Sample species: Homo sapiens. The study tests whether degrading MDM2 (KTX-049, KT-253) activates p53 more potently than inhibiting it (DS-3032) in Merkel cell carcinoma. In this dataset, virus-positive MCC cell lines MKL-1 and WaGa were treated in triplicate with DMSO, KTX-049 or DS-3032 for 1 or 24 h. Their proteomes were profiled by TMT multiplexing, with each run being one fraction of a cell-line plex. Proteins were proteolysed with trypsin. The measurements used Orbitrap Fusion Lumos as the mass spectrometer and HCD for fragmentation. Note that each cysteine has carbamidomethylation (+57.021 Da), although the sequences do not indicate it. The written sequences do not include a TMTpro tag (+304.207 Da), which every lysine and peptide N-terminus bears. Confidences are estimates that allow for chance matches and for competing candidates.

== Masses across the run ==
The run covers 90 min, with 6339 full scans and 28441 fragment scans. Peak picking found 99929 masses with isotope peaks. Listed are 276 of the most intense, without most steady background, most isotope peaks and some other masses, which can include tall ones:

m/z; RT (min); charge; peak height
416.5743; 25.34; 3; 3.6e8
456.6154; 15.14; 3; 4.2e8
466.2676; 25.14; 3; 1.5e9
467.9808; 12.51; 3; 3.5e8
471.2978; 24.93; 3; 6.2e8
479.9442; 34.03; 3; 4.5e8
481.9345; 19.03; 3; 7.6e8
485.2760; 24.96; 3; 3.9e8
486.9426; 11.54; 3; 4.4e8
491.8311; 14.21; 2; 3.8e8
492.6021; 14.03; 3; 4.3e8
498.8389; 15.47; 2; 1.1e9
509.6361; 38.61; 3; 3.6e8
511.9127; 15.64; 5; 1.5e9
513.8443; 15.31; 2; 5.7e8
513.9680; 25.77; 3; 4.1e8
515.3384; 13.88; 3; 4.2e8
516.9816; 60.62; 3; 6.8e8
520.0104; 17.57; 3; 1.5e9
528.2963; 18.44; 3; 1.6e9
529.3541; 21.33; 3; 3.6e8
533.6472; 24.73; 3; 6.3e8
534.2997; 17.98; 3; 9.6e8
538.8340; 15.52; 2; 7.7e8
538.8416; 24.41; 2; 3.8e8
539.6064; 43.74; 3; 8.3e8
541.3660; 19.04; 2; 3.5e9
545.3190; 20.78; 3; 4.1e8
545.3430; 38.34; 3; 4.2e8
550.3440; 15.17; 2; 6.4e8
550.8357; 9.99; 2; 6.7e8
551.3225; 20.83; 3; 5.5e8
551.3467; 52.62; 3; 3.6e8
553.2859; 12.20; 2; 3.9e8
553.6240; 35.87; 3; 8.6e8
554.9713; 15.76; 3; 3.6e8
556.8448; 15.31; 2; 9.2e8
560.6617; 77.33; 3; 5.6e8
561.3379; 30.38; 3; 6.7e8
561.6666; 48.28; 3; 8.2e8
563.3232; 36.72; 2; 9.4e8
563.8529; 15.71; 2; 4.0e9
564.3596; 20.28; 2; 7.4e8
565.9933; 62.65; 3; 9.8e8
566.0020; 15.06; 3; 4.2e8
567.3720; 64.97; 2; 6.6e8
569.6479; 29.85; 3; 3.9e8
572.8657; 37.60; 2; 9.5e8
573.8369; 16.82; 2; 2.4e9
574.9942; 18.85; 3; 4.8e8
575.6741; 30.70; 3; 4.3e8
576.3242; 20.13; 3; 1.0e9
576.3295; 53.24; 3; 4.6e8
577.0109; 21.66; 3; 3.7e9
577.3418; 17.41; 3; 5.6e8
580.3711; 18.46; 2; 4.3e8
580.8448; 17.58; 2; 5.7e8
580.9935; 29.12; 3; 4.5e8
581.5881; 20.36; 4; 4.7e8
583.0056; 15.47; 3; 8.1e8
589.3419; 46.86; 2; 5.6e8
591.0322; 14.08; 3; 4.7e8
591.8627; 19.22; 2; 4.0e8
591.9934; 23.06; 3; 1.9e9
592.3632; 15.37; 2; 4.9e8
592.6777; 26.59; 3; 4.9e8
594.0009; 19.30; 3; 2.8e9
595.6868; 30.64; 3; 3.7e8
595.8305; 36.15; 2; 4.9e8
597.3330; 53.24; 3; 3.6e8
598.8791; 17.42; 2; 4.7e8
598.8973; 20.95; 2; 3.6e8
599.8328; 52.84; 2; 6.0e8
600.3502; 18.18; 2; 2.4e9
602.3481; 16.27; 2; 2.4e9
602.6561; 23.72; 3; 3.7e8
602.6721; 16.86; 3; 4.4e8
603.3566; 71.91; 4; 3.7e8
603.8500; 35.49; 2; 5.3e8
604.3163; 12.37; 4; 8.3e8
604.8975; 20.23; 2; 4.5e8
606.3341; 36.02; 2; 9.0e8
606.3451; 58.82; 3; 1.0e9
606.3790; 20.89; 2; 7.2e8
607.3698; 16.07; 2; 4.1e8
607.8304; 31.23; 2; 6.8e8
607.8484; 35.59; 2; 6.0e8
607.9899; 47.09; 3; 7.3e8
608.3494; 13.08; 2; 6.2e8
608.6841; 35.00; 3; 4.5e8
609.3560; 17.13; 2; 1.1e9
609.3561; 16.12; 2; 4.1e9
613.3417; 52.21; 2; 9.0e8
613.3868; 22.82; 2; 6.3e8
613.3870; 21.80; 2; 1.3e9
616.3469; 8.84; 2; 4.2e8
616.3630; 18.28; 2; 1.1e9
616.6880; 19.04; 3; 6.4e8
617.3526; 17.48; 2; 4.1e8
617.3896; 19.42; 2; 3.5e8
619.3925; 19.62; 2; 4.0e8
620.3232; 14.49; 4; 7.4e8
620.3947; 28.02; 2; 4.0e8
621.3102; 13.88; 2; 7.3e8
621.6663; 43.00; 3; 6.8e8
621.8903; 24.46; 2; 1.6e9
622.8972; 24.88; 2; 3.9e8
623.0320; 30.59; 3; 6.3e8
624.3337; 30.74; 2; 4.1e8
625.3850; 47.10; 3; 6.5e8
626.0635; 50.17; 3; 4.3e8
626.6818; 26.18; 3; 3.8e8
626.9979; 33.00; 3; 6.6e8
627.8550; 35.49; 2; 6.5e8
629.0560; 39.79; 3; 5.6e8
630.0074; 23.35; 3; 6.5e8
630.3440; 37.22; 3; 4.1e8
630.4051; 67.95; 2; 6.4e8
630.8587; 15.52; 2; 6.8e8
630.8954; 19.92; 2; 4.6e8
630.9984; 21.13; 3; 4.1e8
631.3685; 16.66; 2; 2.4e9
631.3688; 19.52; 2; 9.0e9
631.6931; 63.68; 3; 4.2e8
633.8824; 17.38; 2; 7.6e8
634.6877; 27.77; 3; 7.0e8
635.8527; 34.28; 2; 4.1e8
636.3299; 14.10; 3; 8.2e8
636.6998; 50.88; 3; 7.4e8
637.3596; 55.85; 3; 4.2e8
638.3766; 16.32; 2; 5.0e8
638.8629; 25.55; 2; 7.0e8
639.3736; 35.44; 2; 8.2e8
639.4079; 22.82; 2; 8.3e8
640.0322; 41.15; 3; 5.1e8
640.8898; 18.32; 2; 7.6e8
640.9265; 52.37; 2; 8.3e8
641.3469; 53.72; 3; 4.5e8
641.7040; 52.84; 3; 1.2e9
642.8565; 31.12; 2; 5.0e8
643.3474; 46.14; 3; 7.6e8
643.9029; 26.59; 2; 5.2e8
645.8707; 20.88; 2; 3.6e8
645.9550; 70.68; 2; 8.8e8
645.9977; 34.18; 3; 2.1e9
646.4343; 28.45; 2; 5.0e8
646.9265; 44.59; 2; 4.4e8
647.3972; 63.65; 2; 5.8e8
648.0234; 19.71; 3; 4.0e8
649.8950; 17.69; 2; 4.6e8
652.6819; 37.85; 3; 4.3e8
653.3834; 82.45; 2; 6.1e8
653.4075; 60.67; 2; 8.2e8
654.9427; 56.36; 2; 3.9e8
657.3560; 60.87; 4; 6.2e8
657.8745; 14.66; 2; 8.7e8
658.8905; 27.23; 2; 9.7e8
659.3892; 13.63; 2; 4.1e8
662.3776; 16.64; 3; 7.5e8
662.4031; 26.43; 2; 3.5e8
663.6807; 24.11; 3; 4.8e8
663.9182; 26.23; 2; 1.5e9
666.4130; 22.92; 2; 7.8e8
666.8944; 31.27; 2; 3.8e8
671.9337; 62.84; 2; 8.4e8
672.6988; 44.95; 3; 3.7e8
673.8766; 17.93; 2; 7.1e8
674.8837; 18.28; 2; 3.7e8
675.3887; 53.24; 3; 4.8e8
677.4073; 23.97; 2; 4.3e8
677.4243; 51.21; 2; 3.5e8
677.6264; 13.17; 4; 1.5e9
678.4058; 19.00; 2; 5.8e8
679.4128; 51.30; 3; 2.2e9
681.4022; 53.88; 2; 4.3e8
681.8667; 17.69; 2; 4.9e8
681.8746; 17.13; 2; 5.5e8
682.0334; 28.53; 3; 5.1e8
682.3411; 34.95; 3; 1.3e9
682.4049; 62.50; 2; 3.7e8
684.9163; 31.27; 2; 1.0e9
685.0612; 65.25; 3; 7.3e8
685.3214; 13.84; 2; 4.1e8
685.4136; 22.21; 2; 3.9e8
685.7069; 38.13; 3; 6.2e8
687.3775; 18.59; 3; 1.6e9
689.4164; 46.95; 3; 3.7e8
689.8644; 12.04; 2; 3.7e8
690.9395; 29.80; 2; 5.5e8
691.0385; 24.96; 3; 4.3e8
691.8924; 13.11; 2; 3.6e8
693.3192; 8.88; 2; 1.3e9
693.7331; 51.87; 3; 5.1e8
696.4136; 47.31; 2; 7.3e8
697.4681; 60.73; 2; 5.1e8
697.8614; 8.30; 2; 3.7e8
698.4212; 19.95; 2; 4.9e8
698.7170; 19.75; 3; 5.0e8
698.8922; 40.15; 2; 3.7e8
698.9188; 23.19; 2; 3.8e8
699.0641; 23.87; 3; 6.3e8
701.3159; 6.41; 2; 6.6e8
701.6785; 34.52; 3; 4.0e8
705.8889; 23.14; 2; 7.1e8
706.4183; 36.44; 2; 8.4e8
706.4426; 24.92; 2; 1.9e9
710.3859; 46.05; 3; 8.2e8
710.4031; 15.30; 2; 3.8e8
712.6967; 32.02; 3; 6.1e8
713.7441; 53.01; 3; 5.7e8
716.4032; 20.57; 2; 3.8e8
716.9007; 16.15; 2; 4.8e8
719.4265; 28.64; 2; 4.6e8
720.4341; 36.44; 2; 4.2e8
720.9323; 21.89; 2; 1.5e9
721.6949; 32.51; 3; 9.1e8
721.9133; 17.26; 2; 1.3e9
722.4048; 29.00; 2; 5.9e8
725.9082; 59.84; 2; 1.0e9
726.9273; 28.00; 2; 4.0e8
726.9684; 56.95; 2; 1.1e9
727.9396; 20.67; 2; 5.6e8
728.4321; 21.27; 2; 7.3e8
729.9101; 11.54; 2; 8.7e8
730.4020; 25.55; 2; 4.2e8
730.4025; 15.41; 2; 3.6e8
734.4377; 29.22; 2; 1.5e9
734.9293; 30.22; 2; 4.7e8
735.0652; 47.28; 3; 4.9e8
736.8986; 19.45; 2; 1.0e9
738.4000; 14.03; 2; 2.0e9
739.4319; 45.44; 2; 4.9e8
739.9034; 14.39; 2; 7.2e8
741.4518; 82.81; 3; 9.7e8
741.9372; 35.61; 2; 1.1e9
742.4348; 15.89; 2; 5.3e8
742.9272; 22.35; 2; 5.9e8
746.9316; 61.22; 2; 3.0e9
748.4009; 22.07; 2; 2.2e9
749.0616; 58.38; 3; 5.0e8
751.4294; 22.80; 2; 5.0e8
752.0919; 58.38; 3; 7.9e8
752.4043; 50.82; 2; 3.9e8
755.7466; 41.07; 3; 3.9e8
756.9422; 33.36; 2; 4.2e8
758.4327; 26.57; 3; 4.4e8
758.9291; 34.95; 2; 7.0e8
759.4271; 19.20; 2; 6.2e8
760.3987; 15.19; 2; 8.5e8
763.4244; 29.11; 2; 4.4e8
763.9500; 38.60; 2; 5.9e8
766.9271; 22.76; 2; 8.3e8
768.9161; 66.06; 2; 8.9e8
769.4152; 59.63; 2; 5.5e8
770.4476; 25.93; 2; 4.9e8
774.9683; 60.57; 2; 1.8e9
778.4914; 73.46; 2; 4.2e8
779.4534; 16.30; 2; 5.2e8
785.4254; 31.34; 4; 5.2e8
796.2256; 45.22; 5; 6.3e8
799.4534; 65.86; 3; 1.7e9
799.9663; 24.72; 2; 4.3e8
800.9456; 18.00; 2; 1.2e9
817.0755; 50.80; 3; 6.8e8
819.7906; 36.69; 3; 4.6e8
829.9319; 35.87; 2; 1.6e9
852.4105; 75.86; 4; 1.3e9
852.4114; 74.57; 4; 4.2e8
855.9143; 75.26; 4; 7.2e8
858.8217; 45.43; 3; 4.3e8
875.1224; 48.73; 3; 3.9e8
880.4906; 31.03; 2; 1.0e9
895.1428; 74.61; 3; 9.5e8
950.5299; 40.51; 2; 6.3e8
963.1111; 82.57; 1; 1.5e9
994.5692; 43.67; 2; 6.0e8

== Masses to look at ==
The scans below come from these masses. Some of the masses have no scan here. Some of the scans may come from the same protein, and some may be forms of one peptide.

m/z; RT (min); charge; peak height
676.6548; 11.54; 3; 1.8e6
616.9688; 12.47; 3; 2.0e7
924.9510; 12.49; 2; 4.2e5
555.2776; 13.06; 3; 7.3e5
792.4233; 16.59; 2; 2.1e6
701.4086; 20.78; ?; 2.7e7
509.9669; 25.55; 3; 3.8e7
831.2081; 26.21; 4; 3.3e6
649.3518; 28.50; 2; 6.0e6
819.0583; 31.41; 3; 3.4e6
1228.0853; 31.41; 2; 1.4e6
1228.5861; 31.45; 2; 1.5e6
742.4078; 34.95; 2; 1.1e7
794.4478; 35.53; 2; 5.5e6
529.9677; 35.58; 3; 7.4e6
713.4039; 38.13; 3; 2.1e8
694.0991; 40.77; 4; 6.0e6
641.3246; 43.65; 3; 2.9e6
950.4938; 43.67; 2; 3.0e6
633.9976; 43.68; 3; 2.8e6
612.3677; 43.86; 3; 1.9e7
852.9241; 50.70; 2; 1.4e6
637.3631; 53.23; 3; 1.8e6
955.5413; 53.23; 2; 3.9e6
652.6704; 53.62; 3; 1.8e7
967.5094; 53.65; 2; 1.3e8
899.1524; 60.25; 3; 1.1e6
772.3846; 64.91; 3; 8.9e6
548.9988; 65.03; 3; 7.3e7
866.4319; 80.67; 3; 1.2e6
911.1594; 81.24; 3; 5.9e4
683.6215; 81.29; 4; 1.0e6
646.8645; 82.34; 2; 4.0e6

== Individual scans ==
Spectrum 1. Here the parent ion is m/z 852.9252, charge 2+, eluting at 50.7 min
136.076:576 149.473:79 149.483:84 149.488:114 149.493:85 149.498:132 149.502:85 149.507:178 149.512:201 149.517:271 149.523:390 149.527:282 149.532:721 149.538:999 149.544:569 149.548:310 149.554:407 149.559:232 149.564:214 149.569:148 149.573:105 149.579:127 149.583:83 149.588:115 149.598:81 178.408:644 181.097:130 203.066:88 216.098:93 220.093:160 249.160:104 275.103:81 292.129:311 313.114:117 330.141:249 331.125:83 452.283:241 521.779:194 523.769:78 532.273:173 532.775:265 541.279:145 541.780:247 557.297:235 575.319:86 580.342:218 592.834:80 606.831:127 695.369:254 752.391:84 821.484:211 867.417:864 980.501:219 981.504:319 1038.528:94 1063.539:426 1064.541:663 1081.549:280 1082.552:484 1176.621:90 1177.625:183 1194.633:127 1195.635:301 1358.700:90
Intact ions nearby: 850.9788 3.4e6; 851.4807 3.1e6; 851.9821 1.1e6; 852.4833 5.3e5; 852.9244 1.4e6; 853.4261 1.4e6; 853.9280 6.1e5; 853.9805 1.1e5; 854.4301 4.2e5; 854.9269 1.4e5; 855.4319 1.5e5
Interpreted peaks: none made
Peptide: unassigned

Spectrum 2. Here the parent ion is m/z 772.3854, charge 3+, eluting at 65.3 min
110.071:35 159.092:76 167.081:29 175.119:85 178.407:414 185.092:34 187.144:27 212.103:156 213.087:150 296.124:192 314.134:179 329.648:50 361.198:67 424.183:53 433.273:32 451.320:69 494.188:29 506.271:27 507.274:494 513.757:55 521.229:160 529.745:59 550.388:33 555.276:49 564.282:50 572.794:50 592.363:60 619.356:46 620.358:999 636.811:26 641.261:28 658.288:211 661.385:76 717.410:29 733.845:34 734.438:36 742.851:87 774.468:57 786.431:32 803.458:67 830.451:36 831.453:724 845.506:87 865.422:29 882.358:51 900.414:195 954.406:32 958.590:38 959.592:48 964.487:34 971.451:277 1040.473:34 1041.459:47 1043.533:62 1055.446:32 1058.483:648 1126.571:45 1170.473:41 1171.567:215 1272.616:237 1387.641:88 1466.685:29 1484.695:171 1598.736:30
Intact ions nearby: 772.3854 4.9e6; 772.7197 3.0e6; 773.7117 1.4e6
Interpreted peaks: 175.119: y1 +R, 361.198: y2 +W, 521.229: y3 +C, 658.288: y4 +H, 329.648: y4++, 900.414: y6 +EL, 971.451: y7 +A, 1058.483: y8 +S, 529.745: y8++, 1171.567: y9 +L, 1272.616: y10 +T, 636.811: y10++, 1387.641: y11 +D, 1484.695: y12 +P, 742.851: y12++, 1598.736: y13 +N, 507.274: b2 +SD, 620.358: b3 +L, 717.410: b4 +P, 831.453: b5 +N, 1043.533: b7 +PD, 641.261: y4-NH3, 1040.473: y8-H2O, 1041.459: y8-NH3, 1466.685: y12-H2O, 733.845: y12-H2O++, 1126.571: b8-H2O, 592.363: a3, 803.458: a5, 185.092: internal-PD-CO, 212.103: internal-PN, 213.087: internal-PD, 296.124: internal-PDT-H2O, 314.134: internal-PDT, 424.183: internal-PNPD, 110.071: imm(H), 159.092: imm(W)
Peptide: SDLPNPDTLSAELHCWR - 99%
From: 52 kDa repressor of the inhibitor of the protein kinase (THAP12, O43422)

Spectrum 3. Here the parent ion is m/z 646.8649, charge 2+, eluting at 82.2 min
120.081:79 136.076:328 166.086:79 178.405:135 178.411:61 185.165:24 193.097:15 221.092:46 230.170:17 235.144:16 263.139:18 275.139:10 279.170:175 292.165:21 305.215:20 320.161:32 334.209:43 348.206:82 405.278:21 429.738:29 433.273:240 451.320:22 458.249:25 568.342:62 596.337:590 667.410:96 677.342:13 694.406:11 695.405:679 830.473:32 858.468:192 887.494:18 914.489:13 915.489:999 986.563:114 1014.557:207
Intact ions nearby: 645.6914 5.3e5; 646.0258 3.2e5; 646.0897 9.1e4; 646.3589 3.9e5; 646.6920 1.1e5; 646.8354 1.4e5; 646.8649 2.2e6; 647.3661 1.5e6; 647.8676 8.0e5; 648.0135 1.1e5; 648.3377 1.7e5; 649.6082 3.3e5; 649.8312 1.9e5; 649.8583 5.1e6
Interpreted peaks: 166.086: y1 +F, 279.170: y2 +L, 433.273: b1 +Q, 596.337: b2 +Y, 695.405: b3 +V, 858.468: b4 +Y, 915.489: b5 +G, 1014.557: b6 +V, 405.278: a1, 568.342: a2, 667.410: a3, 830.473: a4, 887.494: a5, 986.563: a6, 193.097: internal-YG-CO, 221.092: internal-YG, 235.144: internal-YV-CO, 263.139: internal-YV, 320.161: internal-VYG, 120.081: imm(F), 136.076: imm(Y), 305.215: whole tag
Peptide: QYVYGVLF - 99%
From: Constitutive coactivator of PPAR-gamma-like protein 1 (FAM120A, Q9NZB2) (or a close relative)

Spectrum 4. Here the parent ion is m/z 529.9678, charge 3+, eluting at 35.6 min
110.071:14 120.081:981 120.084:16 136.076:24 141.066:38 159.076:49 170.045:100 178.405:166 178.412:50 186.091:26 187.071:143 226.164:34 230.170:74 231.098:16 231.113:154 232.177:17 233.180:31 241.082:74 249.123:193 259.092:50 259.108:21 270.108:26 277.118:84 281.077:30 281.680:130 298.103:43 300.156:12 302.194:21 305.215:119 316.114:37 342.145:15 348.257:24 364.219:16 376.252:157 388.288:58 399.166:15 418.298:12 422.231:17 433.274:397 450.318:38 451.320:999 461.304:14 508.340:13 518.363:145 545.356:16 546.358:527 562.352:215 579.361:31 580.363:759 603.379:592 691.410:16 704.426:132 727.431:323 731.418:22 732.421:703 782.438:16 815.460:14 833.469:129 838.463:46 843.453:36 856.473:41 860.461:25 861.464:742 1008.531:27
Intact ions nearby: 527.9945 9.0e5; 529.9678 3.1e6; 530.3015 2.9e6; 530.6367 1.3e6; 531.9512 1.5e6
Interpreted peaks: 451.320: y1 +K, 226.164: y1++, 580.363: y2 +E, 727.431: y3 +F, 364.219: y3++, 856.473: y4 +E, 376.252: b1 +A, 433.274: b2 +G, 546.358: b3 +L, 603.379: b4 +G, 732.421: b5 +E, 861.464: b6 +E, 1008.531: b7 +F, 562.352: y2-H2O, 281.680: y2-H2O++, 838.463: y4-H2O, 843.453: b6-H2O, 348.257: a1, 518.363: a3, 704.426: a5, 833.469: a6, 159.076: internal-GE-CO, 187.071: internal-GE, 231.098: internal-EE-CO, 241.082: internal-EE-H2O, 249.123: internal-EF-CO, 259.092: internal-EE, 259.108: internal-EF-H2O, 277.118: internal-EF, 298.103: internal-GEE-H2O, 300.156: internal-LGE, 316.114: internal-GEE, 120.081: imm(F), 305.215: whole tag
Peptide: AGLGEEFEK - 99%
From: Receptor-type tyrosine-protein phosphatase F (PTPRF, P10586)

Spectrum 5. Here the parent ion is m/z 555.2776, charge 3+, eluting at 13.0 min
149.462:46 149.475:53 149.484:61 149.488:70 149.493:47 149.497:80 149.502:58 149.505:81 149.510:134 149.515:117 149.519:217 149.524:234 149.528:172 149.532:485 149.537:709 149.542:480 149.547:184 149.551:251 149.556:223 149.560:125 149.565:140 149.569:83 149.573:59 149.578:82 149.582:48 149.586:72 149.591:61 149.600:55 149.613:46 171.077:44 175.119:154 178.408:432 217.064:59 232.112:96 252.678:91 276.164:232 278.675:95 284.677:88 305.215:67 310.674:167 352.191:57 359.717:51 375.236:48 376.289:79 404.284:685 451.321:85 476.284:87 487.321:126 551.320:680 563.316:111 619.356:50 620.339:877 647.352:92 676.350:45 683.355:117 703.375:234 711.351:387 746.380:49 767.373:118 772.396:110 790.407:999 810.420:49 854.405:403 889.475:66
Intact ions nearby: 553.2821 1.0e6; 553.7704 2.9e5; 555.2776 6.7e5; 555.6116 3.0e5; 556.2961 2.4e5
Interpreted peaks: 175.119: y1 +R, 375.236: y3 +TV, 476.284: y4 +T, 563.316: y5 +S, 620.339: y6 +G, 310.674: y6++, 767.373: y7 +M[+15.9949], 854.405: y8 +S, 404.284: b1 +V, 551.320: b2 +M[+15.9949], 711.351: b3 +C, 810.420: b4 +V, 703.375: y7-CH4SO, 790.407: y8-CH4SO, 889.475: y9-CH4SO, 487.321: b2-CH4SO, 647.352: b3-CH4SO, 376.289: a1, 683.355: a3, 305.215: whole tag
Peptide: VM[+15.9949]CVSM[+15.9949]GSTTVR - 99%
From: Receptor-type tyrosine-protein phosphatase F (PTPRF, P10586)

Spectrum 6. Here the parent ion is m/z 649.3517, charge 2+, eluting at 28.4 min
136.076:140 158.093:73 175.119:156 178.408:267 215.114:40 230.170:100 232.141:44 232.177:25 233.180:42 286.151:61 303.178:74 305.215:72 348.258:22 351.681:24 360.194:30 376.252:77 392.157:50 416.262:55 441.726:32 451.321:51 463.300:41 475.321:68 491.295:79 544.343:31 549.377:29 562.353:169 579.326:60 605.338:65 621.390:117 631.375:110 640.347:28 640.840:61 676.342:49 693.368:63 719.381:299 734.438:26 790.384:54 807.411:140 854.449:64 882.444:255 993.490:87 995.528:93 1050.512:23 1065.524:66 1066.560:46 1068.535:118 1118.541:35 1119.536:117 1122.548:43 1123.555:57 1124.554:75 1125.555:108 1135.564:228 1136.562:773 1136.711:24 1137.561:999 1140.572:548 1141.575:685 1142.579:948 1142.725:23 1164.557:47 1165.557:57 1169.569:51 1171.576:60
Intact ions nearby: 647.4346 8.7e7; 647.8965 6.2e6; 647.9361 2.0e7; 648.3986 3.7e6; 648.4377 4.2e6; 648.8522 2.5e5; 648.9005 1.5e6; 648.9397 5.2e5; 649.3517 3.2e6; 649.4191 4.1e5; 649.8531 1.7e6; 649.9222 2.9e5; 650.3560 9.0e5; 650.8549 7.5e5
Interpreted peaks: 175.119: y1 +R, 232.141: y2 +G, 303.178: y3 +A, 416.262: y4 +I, 579.326: y5 +Y, 693.368: y6 +N, 807.411: y7 +N, 491.295: b1 +W, 605.338: b2 +N, 719.381: b3 +N, 882.444: b4 +Y, 995.528: b5 +I, 1066.560: b6 +A, 158.093: y1-NH3, 215.114: y2-NH3, 286.151: y3-NH3, 676.342: y6-NH3, 790.384: y7-NH3, 463.300: a1, 854.449: a4, 640.347: precursor-H2O++, 640.840: precursor-NH3++, 392.157: internal-NNY, 136.076: imm(Y), 305.215: whole tag
Peptide: WNNYIAGR - 99%
From: 52 kDa repressor of the inhibitor of the protein kinase (THAP12, O43422)

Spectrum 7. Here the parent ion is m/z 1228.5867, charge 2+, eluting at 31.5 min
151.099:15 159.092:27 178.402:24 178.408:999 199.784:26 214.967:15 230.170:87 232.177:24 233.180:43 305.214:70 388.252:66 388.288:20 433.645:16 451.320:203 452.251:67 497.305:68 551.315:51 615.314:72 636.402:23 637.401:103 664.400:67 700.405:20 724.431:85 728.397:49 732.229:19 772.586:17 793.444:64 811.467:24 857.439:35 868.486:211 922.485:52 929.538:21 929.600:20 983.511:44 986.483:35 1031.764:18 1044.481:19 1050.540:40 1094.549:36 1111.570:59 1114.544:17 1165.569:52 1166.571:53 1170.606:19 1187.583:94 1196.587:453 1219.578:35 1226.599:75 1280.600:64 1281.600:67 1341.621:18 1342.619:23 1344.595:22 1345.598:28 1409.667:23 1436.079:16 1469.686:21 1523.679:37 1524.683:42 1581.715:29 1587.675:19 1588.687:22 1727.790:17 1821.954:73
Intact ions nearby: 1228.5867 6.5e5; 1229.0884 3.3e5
Interpreted peaks: 451.320: y1 +K, 637.401: y2 +W, 724.431: y3 +S, 811.467: y4 +S, 868.486: y5 +G, 983.511: y6 +D, 1111.570: y7 +Q, 1226.599: y8 +D, 1341.621: y9 +D, 1469.686: y10 +Q, 452.251: b1 +M[+15.9949], 615.314: b2 +Y, 728.397: b3 +I, 857.439: b4 +E, 986.483: b5 +E, 1114.544: b6 +Q, 1344.595: b8 +DD, 1587.675: b10 +QD, 1094.549: y7-NH3, 551.315: b2-CH4SO, 664.400: b3-CH4SO, 793.444: b4-CH4SO, 922.485: b5-CH4SO, 1050.540: b6-CH4SO, 1165.569: b7-CH4SO, 1280.600: b8-CH4SO, 1523.679: b10-CH4SO, 700.405: a3, 1219.578: precursor-NH3++, 159.092: imm(W), 305.214: whole tag, 1166.571: b7-CH4SO isotope, 1281.600: b8-CH4SO isotope, 1342.619: y9 isotope, 1345.598: b8 isotope, 1524.683: b10-CH4SO isotope, 1588.687: b10 isotope
Peptide: M[+15.9949]YIEEQDDQDGSSWK with an M+1 precursor - 99%
From: Remodeling and spacing factor 1 (RSF1, Q96T23)

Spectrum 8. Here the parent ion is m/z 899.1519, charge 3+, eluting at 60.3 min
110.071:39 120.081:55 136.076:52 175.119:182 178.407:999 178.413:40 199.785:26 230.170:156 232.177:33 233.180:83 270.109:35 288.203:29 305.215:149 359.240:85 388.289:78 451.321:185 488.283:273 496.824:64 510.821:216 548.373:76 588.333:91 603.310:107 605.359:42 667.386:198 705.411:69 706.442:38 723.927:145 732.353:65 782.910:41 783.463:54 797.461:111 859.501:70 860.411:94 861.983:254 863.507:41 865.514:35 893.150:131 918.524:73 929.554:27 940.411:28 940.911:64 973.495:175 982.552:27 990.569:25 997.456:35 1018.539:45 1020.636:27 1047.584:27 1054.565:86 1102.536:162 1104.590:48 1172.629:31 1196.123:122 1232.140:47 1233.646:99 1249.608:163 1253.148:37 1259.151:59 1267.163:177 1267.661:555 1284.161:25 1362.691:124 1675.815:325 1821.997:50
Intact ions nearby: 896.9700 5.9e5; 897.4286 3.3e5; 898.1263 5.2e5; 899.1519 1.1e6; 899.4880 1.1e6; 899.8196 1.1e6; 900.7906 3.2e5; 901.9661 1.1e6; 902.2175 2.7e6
Interpreted peaks: 175.119: y1 +R, 288.203: y2 +L, 359.240: y3 +A, 488.283: y4 +E, 603.310: y5 +D, 732.353: y6 +E, 860.411: y7 +Q, 973.495: y8 +L, 1102.536: y9 +E, 1249.608: y10 +F, 1362.691: y11 +L, 1675.815: y14 +PSE, 1054.565: y15++ +K, 588.333: b3 +PGE, 1020.636: b4 +K, 510.821: b4++, 667.386: b7++ +PSE, 723.927: b8++ +L, 797.461: b9++ +F, 861.983: b10++ +E, 918.524: b11++ +L, 982.552: b12++ +Q, 1104.590: b14++ +ED, 1196.123: b16-NH3++, 893.150: precursor-H2O+++, 120.081: imm(F), 305.215: whole tag
Peptide: PGEKPSELFELQEDEALR - 99%
From: Kinetochore-associated protein 1 (KNTC1, P50748)

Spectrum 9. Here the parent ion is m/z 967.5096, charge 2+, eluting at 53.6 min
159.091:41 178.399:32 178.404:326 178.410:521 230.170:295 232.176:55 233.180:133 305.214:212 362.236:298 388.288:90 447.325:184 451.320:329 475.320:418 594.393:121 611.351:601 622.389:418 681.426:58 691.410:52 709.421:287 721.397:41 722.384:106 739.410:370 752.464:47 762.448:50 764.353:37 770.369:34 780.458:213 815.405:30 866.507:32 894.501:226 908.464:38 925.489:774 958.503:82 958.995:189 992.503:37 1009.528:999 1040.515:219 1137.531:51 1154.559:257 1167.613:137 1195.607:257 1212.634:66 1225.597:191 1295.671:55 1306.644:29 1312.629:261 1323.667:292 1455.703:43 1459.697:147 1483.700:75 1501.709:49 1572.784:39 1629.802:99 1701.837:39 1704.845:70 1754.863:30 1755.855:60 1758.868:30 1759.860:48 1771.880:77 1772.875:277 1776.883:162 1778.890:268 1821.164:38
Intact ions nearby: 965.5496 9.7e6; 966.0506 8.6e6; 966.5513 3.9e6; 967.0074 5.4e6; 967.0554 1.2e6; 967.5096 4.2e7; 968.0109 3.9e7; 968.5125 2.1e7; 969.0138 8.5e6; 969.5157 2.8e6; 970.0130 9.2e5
Interpreted peaks: 451.320: y1 +K, 611.351: y2 +C, 739.410: y3 +Q, 925.489: y4 +W, 1040.515: y5 +D, 1154.559: y6 +N, 1225.597: y7 +A, 1312.629: y8 +S, 1459.697: y9 +F, 1572.784: y10 +L, 362.236: b1 +G, 475.320: b2 +L, 622.389: b3 +F, 709.421: b4 +S, 780.458: b5 +A, 894.501: b6 +N, 1009.528: b7 +D, 1195.607: b8 +W, 1323.667: b9 +Q, 1483.700: b10 +C, 721.397: y3-H2O, 722.384: y3-NH3, 908.464: y4-NH3, 1137.531: y6-NH3, 691.410: b4-H2O, 762.448: b5-H2O, 992.503: b7-NH3, 1306.644: b9-NH3, 447.325: a2, 594.393: a3, 681.426: a4, 752.464: a5, 866.507: a6, 1167.613: a8, 1295.671: a9, 1455.703: a10, 958.503: precursor-H2O++, 958.995: precursor-NH3++, 159.091: imm(W), 305.214: whole tag
Peptide: GLFSANDWQCK - 99%
From: Zinc finger Ran-binding domain-containing protein 2 (ZRANB2, O95218)

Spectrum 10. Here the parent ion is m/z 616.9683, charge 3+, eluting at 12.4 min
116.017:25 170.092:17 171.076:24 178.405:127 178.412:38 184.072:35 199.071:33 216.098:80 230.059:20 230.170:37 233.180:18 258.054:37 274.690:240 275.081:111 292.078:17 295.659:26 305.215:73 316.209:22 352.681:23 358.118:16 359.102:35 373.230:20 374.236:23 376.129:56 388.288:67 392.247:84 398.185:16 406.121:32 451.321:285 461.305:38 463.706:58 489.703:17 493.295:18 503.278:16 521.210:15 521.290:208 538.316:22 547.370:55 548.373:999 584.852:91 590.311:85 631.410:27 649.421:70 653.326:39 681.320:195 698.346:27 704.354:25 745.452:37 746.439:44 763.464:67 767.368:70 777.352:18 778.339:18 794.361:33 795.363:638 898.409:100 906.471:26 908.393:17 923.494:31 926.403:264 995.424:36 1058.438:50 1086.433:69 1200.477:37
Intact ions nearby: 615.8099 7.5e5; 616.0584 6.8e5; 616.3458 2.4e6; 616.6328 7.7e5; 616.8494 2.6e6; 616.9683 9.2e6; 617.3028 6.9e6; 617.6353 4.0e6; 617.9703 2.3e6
Interpreted peaks: 451.321: y1 +K, 548.373: y2 +P, 274.690: y2++, 649.421: y3 +T, 763.464: y4 +N, 923.494: y5 +C, 392.247: b1 +S, 521.290: b2 +E, 681.320: b3 +C, 795.363: b4 +N, 926.403: b5 +M, 1086.433: b6 +C, 1200.477: b7 +N, 631.410: y3-H2O, 316.209: y3-H2O++, 745.452: y4-H2O, 746.439: y4-NH3, 373.230: y4-H2O++, 906.471: y5-NH3, 503.278: b2-H2O, 777.352: b4-H2O, 778.339: b4-NH3, 908.393: b5-H2O, 493.295: a2, 653.326: a3, 767.368: a4, 898.409: a5, 1058.438: a6, 216.098: internal-NT, 275.081: internal-CN, 292.078: internal-MC, 358.118: internal-CNT-H2O, 376.129: internal-CNT, 406.121: internal-CNM, 305.215: whole tag
Peptide: SECNMCNTPK - 99%
From: Zinc finger Ran-binding domain-containing protein 2 (ZRANB2, O95218)

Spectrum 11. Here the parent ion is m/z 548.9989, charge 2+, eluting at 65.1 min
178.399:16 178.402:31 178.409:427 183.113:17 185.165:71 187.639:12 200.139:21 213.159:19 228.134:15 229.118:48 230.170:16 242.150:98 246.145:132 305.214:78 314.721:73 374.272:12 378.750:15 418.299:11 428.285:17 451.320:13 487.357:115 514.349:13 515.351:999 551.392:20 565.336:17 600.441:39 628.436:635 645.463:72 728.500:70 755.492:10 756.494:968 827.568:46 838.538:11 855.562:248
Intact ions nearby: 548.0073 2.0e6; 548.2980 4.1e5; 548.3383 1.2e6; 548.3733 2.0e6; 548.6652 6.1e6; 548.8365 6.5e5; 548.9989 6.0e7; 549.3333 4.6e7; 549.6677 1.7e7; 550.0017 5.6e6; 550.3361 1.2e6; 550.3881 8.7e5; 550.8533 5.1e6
Interpreted peaks: none made
Peptide: unknown

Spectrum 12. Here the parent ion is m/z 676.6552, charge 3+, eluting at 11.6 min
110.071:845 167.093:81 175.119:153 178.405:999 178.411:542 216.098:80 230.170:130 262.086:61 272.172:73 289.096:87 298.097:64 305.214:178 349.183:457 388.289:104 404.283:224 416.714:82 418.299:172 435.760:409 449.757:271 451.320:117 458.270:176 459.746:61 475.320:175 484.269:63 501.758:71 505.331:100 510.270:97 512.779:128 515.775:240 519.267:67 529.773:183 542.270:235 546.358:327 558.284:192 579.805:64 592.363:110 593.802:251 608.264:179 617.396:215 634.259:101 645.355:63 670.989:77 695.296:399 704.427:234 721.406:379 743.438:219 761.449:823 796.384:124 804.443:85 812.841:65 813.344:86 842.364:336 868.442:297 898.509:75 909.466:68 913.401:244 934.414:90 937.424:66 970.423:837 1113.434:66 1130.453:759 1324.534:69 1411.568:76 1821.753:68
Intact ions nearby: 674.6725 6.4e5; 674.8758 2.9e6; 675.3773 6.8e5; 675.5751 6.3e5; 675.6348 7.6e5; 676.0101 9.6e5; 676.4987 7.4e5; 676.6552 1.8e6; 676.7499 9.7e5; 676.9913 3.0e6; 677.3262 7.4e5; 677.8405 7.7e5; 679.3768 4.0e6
Interpreted peaks: 175.119: y1 +R, 349.183: y3 +SS, 608.264: y6 +GSD, 695.296: y7 +S, 842.364: y8 +F, 913.401: y9 +A, 970.423: y10 +G, 1130.453: y11 +C, 634.259: y12++ +H, 1324.534: y13 +G, 1411.568: y14 +S, 812.841: y17++ +AAA, 404.283: b1 +V, 475.320: b2 +A, 546.358: b3 +A, 617.396: b4 +A, 704.427: b5 +S, 761.449: b6 +G, 898.509: b7 +H, 449.757: b7++, 529.773: b8++ +C, 558.284: b9++ +G, 593.802: b10++ +A, 1113.434: y11-NH3, 743.438: b6-H2O, 216.098: internal-ASG, 289.096: internal-CGA, 298.097: internal-HC, 110.071: imm(H), 305.214: whole tag, 813.344: y17++ isotope
Peptide: VAAASGHCGAFSGSDSSR - 99%
From: Constitutive coactivator of PPAR-gamma-like protein 1 (FAM120A, Q9NZB2)

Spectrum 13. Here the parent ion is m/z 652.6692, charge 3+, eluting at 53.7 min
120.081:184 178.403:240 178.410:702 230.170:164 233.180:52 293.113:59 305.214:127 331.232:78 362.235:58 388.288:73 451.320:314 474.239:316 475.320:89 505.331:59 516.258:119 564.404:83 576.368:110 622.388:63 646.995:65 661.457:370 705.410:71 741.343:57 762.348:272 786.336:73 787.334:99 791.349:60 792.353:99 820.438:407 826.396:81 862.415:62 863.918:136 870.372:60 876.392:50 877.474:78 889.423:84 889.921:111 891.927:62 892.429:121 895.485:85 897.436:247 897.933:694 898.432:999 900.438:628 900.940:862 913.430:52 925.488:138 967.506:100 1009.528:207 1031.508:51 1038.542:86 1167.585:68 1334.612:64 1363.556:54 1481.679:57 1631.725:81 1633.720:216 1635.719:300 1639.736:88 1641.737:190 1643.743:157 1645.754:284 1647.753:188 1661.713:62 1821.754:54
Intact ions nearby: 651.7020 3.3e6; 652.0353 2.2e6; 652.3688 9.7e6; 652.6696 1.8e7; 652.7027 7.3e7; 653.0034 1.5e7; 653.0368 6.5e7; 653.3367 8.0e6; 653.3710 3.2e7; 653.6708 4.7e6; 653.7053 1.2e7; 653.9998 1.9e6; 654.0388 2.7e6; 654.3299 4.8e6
Interpreted peaks: 451.320: y1 +K, 925.488: y4 +WQC, 1334.612: y8, 1481.679: y9 +F, 741.343: y9++, 362.235: b1 +G, 475.320: b2 +L, 622.388: b3 +F, 1031.508: b7, 877.474: b6-NH3, 646.995: precursor-NH3+++, 120.081: imm(F), 305.214: whole tag
Peptide: GLFSANDWQCK + a sodium ion in place of a proton (+21.982 Da) (site open) - 40%; or anything else - 60%
From: Zinc finger Ran-binding domain-containing protein 2 (ZRANB2, O95218), if the peptide is right

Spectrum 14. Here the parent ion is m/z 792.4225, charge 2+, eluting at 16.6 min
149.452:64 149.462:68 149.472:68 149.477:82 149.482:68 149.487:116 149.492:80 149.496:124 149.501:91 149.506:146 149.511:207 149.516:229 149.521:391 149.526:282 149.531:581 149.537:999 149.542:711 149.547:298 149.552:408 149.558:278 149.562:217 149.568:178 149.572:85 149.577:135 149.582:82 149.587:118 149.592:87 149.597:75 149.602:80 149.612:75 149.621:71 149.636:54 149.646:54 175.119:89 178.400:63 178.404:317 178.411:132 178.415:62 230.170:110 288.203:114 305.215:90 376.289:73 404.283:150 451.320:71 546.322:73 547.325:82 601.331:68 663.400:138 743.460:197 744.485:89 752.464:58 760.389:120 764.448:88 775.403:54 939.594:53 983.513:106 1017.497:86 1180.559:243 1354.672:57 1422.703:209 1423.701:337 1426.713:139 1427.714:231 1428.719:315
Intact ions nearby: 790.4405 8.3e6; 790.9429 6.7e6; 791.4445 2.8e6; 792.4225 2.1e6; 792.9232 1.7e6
Interpreted peaks: 175.119: y1 +R, 288.203: y2 +L, 601.331: y5 +PSE, 1017.497: y9, 1180.559: y10 +Y, 404.283: b1 +V, 983.513: b6, 376.289: a1, 305.215: whole tag
Peptide: VYSTNNPSELR - 75%; or anything else - 25%
From: COP9 signalosome complex subunit 3 (COPS3, Q9UNS2), if the peptide is right

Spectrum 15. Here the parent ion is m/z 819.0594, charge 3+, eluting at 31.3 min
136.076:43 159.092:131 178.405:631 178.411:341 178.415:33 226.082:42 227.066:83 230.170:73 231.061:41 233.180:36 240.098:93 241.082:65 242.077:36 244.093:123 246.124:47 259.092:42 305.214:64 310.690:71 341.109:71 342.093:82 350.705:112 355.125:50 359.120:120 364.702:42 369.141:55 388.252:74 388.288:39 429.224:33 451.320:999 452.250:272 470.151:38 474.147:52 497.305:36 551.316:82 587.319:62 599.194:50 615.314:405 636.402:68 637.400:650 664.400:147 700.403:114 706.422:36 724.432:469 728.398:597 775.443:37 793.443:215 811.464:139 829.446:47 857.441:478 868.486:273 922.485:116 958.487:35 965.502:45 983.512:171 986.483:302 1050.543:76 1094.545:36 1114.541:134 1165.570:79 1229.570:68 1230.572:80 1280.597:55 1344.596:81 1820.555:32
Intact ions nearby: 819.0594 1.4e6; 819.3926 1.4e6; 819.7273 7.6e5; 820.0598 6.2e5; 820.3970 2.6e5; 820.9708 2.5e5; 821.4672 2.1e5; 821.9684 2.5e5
Interpreted peaks: 451.320: y1 +K, 637.400: y2 +W, 724.432: y3 +S, 811.464: y4 +S, 868.486: y5 +G, 983.512: y6 +D, 452.250: b1 +M[+15.9949], 615.314: b2 +Y, 728.398: b3 +I, 857.441: b4 +E, 986.483: b5 +E, 1114.541: b6 +Q, 1229.570: b7 +D, 1344.596: b8 +D, 310.690: y2-NH3++, 706.422: y3-H2O, 965.502: y6-H2O, 1094.545: y7-NH3, 551.316: b2-CH4SO, 664.400: b3-CH4SO, 793.443: b4-CH4SO, 922.485: b5-CH4SO, 1050.543: b6-CH4SO, 1165.570: b7-CH4SO, 1280.597: b8-CH4SO, 587.319: a2, 700.403: a3, 829.446: a4, 958.487: a5, 231.061: internal-DD, 241.082: internal-EE-H2O, 244.093: internal-QD, 259.092: internal-EE, 359.120: internal-QDD, 474.147: internal-DDQD, 136.076: imm(Y), 159.092: imm(W), 305.214: whole tag, 1230.572: b7 isotope
Peptide: M[+15.9949]YIEEQDDQDGSSWK - 99%
From: Remodeling and spacing factor 1 (RSF1, Q96T23)

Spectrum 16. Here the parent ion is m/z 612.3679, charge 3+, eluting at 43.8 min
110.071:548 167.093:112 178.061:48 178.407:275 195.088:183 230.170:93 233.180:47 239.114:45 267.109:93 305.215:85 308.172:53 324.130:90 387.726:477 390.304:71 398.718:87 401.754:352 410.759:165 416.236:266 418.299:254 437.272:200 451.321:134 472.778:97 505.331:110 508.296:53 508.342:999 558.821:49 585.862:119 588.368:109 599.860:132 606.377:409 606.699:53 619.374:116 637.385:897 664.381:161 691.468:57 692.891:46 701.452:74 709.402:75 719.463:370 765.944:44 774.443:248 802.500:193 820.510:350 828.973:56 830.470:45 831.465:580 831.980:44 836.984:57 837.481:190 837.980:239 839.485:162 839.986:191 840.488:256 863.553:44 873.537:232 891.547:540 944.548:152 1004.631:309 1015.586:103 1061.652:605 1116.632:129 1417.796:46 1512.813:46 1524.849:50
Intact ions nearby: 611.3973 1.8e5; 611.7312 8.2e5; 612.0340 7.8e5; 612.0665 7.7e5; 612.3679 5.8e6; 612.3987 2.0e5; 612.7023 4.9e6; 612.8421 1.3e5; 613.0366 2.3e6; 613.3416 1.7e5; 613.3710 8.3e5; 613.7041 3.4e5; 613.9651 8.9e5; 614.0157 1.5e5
Interpreted peaks: 451.321: y1 +K, 508.342: y2 +G, 637.385: y3 +E, 774.443: y4 +H, 387.726: y4++, 831.465: y5 +G, 416.236: y5++, 944.548: y6 +L, 472.778: y6++, 1015.586: y7 +A, 508.296: y7++, 1116.632: y8 +T, 558.821: y8++, 1417.796: y11 +STI, 709.402: y11++, 418.299: b1 +I, 505.331: b2 +S, 606.377: b3 +T, 719.463: b4 +I, 820.510: b5 +T, 891.547: b6 +A, 1004.631: b7 +L, 1061.652: b8 +G, 599.860: b9++ +H, 664.381: b10++ +E, 692.891: b11++ +G, 619.374: y3-H2O, 588.368: b3-H2O, 701.452: b4-H2O, 802.500: b5-H2O, 873.537: b6-H2O, 390.304: a1, 691.468: a4, 863.553: a6, 606.699: precursor-NH3+++, 167.093: internal-GH-CO, 195.088: internal-GH, 239.114: internal-HE-CO, 267.109: internal-HE, 308.172: internal-LGH, 324.130: internal-GHE, 110.071: imm(H), 305.215: whole tag
Peptide: ISTITALGHEGK - 99%
From: Remodeling and spacing factor 1 (RSF1, Q96T23)

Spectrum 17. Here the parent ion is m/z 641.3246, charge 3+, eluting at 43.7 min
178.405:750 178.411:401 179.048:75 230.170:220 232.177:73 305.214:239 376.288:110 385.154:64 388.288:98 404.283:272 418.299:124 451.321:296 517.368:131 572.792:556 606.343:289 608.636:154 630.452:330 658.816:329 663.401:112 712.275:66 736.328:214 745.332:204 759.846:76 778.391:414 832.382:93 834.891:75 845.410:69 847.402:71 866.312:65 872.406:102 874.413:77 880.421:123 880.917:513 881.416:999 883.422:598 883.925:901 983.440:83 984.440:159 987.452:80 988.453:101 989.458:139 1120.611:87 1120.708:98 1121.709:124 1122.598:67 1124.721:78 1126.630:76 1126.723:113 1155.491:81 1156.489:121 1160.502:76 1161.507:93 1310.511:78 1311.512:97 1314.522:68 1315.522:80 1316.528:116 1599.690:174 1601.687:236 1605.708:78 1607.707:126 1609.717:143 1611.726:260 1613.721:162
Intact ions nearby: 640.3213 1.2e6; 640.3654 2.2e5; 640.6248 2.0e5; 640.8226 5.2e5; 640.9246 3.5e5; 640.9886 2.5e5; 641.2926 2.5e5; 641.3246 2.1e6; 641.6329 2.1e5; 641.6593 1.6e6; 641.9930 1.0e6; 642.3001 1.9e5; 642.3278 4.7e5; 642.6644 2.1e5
Interpreted peaks: 451.321: y1 +K, 845.410: y4 +CPD[+21.9819], 572.792: y6++ +WI, 658.816: y8++ +GD, 759.846: y10++ +SD, 404.283: b1 +V, 606.343: b3 +SD, 778.391: b5 +GD, 376.288: a1, 305.214: whole tag
Peptide: VSDGDWICPDK with a sodium ion in place of a proton (+21.982 Da); the site is not settled - 90%
From: Zinc finger Ran-binding domain-containing protein 2 (ZRANB2, O95218)

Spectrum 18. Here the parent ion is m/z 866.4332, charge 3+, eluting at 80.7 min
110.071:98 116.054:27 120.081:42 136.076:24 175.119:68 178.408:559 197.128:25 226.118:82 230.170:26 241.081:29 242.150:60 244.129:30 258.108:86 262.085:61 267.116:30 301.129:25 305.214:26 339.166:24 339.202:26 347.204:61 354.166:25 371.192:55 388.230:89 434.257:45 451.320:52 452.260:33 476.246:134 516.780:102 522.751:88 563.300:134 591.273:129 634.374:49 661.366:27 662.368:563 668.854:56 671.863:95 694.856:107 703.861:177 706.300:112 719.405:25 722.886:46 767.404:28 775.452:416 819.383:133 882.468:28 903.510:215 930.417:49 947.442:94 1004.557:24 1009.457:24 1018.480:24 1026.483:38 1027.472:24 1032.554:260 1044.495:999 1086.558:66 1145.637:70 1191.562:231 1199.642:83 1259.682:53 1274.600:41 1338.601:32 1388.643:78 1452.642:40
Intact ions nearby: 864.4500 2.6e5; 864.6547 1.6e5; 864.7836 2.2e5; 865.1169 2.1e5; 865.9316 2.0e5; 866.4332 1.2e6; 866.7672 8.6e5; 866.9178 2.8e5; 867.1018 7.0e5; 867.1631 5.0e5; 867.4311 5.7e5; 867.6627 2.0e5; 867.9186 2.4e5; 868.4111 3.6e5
Interpreted peaks: 175.119: y1 +R, 347.204: y3 +AT, 476.246: y4 +E, 591.273: y5 +D, 706.300: y6 +D, 819.383: y7 +L, 947.442: y8 +Q, 1044.495: y9 +P, 522.751: y9++, 1191.562: y10 +F, 1338.601: y11 +M[+15.9949], 1452.642: y12 +N, 434.257: b1 +E, 563.300: b2 +E, 662.368: b3 +V, 775.452: b4 +L, 903.510: b5 +Q, 1032.554: b6 +E, 1145.637: b7 +L, 1259.682: b8 +N, 930.417: y8-NH3, 1026.483: y9-H2O, 1027.472: y9-NH3, 1274.600: y11-CH4SO, 1388.643: y12-CH4SO, 634.374: a3, 1004.557: a6, 226.118: internal-PQ, 242.150: internal-LQ, 258.108: internal-QE, 262.085: internal-NM[+15.9949], 339.202: internal-PQL, 371.192: internal-LQE, 120.081: imm(F), 305.214: whole tag
Peptide: EEVLQELNM[+15.9949]FPQLDDEATR - 99%
From: Guanine nucleotide-binding protein-like 3-like protein (GNL3L, Q9NVN8)

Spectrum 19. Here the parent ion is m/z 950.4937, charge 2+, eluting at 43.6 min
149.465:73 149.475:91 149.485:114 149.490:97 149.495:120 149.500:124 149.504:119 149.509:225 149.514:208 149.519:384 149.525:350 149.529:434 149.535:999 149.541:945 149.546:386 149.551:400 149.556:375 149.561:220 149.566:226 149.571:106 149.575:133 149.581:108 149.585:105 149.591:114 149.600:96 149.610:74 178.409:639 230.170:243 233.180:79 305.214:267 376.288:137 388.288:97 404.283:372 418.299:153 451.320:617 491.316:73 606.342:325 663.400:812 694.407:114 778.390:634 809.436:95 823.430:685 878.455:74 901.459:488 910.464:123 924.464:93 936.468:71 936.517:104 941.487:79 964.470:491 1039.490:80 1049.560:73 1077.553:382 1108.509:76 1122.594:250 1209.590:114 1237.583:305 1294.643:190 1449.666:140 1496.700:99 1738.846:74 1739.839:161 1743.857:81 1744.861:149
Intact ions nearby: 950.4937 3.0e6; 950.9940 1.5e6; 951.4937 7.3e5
Compared with scan 17, this peptide measures about 21.98 Da lighter. Shared peaks include that scan's b1, b3, b5 and y1. Moved by the same mass: that scan's y4 to 823.430.
Interpreted peaks: 451.320: y1 +K, 663.400: y3 +PD, 823.430: y4 +C, 936.517: y5 +I, 1122.594: y6 +W, 1294.643: y8 +GD, 1496.700: y10 +SD, 404.283: b1 +V, 491.316: b2 +S, 606.342: b3 +D, 778.390: b5 +GD, 964.470: b6 +W, 1077.553: b7 +I, 1237.583: b8 +C, 1449.666: b10 +PD, 376.288: a1, 1049.560: a7, 1209.590: a8, 941.487: precursor-H2O++, 305.214: whole tag
Peptide: VSDGDWICPDK - 99%
From: Zinc finger Ran-binding domain-containing protein 2 (ZRANB2, O95218)

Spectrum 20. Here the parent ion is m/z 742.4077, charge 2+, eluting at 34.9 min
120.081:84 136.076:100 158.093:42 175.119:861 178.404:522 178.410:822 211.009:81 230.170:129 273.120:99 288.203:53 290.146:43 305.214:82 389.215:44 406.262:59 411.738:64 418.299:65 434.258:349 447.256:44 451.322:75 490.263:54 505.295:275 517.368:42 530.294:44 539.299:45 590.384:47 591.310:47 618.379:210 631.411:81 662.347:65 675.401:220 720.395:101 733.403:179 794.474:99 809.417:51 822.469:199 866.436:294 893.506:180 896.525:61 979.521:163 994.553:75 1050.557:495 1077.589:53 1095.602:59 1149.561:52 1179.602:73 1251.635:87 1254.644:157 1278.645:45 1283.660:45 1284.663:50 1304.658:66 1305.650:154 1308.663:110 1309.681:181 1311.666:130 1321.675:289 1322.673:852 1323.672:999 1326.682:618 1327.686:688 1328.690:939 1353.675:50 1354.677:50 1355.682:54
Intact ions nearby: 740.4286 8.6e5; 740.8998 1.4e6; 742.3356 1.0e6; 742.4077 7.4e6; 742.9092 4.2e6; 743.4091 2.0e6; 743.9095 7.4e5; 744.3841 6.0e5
Interpreted peaks: 175.119: y1 +R, 290.146: y2 +D, 389.215: y3 +V, 490.263: y4 +T, 591.310: y5 +T, 662.347: y6 +A, 809.417: y7 +F, 866.436: y8 +G, 979.521: y9 +I, 1050.557: y10 +A, 434.258: b1 +E, 505.295: b2 +A, 618.379: b3 +I, 675.401: b4 +G, 822.469: b5 +F, 893.506: b6 +A, 994.553: b7 +T, 1095.602: b8 +T, 158.093: y1-NH3, 273.120: y2-NH3, 1077.589: b8-H2O, 406.262: a1, 590.384: a3, 794.474: a5, 733.403: precursor-H2O++, 120.081: imm(F), 305.214: whole tag
Peptide: EAIGFATTVDR - 99%
From: E3 ubiquitin-protein ligase UBR2 (UBR2, Q8IWV8)

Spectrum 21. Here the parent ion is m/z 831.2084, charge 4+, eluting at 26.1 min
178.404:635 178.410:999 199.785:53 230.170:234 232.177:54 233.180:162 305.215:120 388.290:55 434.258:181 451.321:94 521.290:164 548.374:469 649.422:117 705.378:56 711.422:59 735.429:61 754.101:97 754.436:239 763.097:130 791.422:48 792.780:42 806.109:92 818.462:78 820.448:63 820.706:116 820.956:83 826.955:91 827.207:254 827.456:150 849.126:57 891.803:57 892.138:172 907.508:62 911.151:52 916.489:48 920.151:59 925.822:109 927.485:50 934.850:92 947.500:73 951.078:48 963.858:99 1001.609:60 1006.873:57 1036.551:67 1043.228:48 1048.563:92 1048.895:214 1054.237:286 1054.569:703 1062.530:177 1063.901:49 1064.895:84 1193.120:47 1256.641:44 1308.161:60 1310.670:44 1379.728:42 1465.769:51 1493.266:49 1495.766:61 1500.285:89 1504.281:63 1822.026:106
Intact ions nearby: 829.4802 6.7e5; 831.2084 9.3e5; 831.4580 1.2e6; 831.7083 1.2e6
Interpreted peaks: 451.321: y1 +K, 548.374: y2 +P, 649.422: y3 +T, 907.508: y5 +EE, 1036.551: y6 +E, 951.078: y8++ +KK, 1001.609: y9++ +T, 754.101: y11+++ +EE, 434.258: b1 +E, 521.290: b2 +S, 705.378: b4 +PS, 818.462: b5 +L, 947.500: b6 +E, 1062.530: b7 +D, 927.485: b11++, 891.803: b15+++, 826.955: precursor-NH3++++, 305.215: whole tag, 754.436: y11+++ isotope, 827.207: precursor-NH3++++ isotope, 827.456: precursor-NH3++++ 2nd isotope, 892.138: b15+++ isotope
Peptide: ESPSLEDEETKKEEETPK - 99%
From: Remodeling and spacing factor 1 (RSF1, Q96T23)

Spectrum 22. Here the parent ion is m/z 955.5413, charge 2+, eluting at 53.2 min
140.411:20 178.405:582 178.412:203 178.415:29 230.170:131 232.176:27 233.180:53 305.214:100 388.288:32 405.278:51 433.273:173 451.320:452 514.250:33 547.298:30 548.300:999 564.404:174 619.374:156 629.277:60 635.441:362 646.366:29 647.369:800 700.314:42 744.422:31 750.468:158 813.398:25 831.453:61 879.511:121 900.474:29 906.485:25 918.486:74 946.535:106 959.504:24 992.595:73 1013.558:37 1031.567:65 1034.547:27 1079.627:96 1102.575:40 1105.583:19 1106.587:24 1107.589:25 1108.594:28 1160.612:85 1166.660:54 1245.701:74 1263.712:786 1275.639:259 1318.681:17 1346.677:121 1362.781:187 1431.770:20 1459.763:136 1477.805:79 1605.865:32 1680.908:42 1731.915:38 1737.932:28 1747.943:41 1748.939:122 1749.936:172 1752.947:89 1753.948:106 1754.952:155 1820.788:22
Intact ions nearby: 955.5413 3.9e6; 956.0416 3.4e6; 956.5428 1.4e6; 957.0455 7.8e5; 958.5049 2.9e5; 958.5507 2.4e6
Interpreted peaks: 451.320: y1 +K, 564.404: y2 +L, 635.441: y3 +A, 750.468: y4 +D, 879.511: y5 +E, 992.595: y6 +L, 1079.627: y7 +S, 1166.660: y8 +S, 1263.712: y9 +P, 1362.781: y10 +V, 1477.805: y11 +D, 433.273: b1 +Q, 548.300: b2 +D, 647.369: b3 +V, 744.422: b4 +P, 831.453: b5 +S, 918.486: b6 +S, 1031.567: b7 +L, 1160.612: b8 +E, 1275.639: b9 +D, 1346.677: b10 +A, 1459.763: b11 +L, 1245.701: y9-H2O, 900.474: b6-H2O, 1013.558: b7-H2O, 405.278: a1, 619.374: a3, 1318.681: a10, 1431.770: a11, 946.535: precursor-H2O++, 514.250: internal-PSSLE, 629.277: internal-PSSLED, 305.214: whole tag
Peptide: QDVPSSLEDALK - 99%
From: Kinetochore-associated protein 1 (KNTC1, P50748)

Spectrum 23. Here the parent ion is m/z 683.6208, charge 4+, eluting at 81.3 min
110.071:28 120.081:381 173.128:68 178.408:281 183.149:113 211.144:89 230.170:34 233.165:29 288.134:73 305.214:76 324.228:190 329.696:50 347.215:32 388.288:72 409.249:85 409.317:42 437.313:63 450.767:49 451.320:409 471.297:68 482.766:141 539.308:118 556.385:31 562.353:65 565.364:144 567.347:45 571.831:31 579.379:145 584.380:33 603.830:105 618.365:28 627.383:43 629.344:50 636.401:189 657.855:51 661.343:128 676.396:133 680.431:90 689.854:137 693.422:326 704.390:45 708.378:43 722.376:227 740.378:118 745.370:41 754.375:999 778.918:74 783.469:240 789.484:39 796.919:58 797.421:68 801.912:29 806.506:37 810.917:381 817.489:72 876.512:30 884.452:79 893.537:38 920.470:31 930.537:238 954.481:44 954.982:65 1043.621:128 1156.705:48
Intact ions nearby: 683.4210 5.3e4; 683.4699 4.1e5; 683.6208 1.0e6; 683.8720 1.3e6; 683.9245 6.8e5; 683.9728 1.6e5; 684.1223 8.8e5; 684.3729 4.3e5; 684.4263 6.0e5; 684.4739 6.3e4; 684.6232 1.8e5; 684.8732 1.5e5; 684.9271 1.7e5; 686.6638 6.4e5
Interpreted peaks: 451.320: y1 +K, 579.379: y2 +Q, 693.422: y3 +N, 347.215: y3++, 806.506: y4 +I, 893.537: y5 +S, 722.376: y16+++, 567.347: b2 +YV, 680.431: b3 +L, 817.489: b4 +H, 409.249: b4++, 482.766: b5++ +M[+15.9949], 539.308: b6++ +I, 603.830: b7++ +E, 661.343: b8++ +D, 689.854: b9++ +G, 754.375: b10++ +E, 810.917: b11++ +I, 884.452: b12++ +F, 562.353: y2-NH3, 676.396: y3-NH3, 789.484: y4-NH3, 876.512: y5-NH3, 745.370: b10-H2O++, 801.912: b11-H2O++, 954.481: b14-H2O++, 110.071: imm(H), 120.081: imm(F), 305.214: whole tag, 954.982: b14-H2O++ isotope
Peptide: YVLHM[+15.9949]IEDGEIFASINQK - 99%
From: COP9 signalosome complex subunit 3 (COPS3, Q9UNS2)

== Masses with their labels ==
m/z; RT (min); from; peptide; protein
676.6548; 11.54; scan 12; VAAASGHCGAFSGSDSSR; FAM120A
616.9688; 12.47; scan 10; SECNMCNTPK; ZRANB2
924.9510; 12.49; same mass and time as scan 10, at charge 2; SECNMCNTPK; ZRANB2
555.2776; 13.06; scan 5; VM[+15.9949]CVSM[+15.9949]GSTTVR; PTPRF
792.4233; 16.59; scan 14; VYSTNNPSELR (uncertain); COPS3, if the peptide is right
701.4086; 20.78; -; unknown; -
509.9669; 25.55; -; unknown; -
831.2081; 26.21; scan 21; ESPSLEDEETKKEEETPK; RSF1
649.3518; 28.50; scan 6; WNNYIAGR; THAP12
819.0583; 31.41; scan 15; M[+15.9949]YIEEQDDQDGSSWK; RSF1
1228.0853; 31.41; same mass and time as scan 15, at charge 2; M[+15.9949]YIEEQDDQDGSSWK; RSF1
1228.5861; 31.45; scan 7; M[+15.9949]YIEEQDDQDGSSWK with an M+1 precursor; RSF1
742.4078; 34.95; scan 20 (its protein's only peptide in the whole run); EAIGFATTVDR; UBR2 (rests on one peptide)
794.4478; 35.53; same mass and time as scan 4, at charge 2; AGLGEEFEK; PTPRF
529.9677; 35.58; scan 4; AGLGEEFEK; PTPRF
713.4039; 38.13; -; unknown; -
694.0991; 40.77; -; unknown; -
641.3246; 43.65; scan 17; VSDGDWICPDK and a sodium ion in place of a proton (+21.982 Da), position not fixed by the fragments; ZRANB2
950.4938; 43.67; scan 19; VSDGDWICPDK; ZRANB2
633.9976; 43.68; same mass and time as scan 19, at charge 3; VSDGDWICPDK; ZRANB2
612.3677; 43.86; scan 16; ISTITALGHEGK; RSF1
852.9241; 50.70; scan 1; unknown; -
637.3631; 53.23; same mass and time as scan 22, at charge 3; QDVPSSLEDALK; KNTC1
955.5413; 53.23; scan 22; QDVPSSLEDALK; KNTC1
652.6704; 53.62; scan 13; GLFSANDWQCK plus a sodium ion in place of a proton (+21.982 Da), site not determined (only a guess); ZRANB2, if the peptide is right
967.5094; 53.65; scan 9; GLFSANDWQCK; ZRANB2
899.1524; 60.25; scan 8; PGEKPSELFELQEDEALR; KNTC1
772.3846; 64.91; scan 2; SDLPNPDTLSAELHCWR; THAP12
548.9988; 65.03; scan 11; unknown; -
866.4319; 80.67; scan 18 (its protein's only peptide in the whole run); EEVLQELNM[+15.9949]FPQLDDEATR; GNL3L (rests on one peptide)
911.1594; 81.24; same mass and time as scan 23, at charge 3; YVLHM[+15.9949]IEDGEIFASINQK; COPS3
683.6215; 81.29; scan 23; YVLHM[+15.9949]IEDGEIFASINQK; COPS3
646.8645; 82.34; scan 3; QYVYGVLF; FAM120A (or a close relative)

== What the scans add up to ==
- Scans 2 and 6: 2 peptides of 52 kDa repressor of the inhibitor of the protein kinase (THAP12, O43422). These scans cover residues 459-466 and 630-646 of its 761 residues.
- Scans 3 and 12: 2 peptides of Constitutive coactivator of PPAR-gamma-like protein 1 (FAM120A, Q9NZB2). These scans cover residues 607-614 and 912-929 of its 1118 residues. 1 of the peptides could also come from a close relative.
- Scans 4 and 5: 2 peptides of Receptor-type tyrosine-protein phosphatase F (PTPRF, P10586). These scans cover residues 613-624 and 898-906 of its 1907 residues.
- Scans 7, 15, 16 and 21: 3 peptides of Remodeling and spacing factor 1 (RSF1, Q96T23). These scans cover residues 175-189, 226-243 and 428-439 of its 1441 residues.
- Scans 8 and 22: 2 peptides of Kinetochore-associated protein 1 (KNTC1, P50748). These scans cover residues 871-882 and 1830-1847 of its 2209 residues.
- Scans 9, 10, 17 and 19: 3 peptides of Zinc finger Ran-binding domain-containing protein 2 (ZRANB2, O95218). These scans cover residues 8-18, 62-72 and 83-92 of its 330 residues. Scan 13 may belong here too.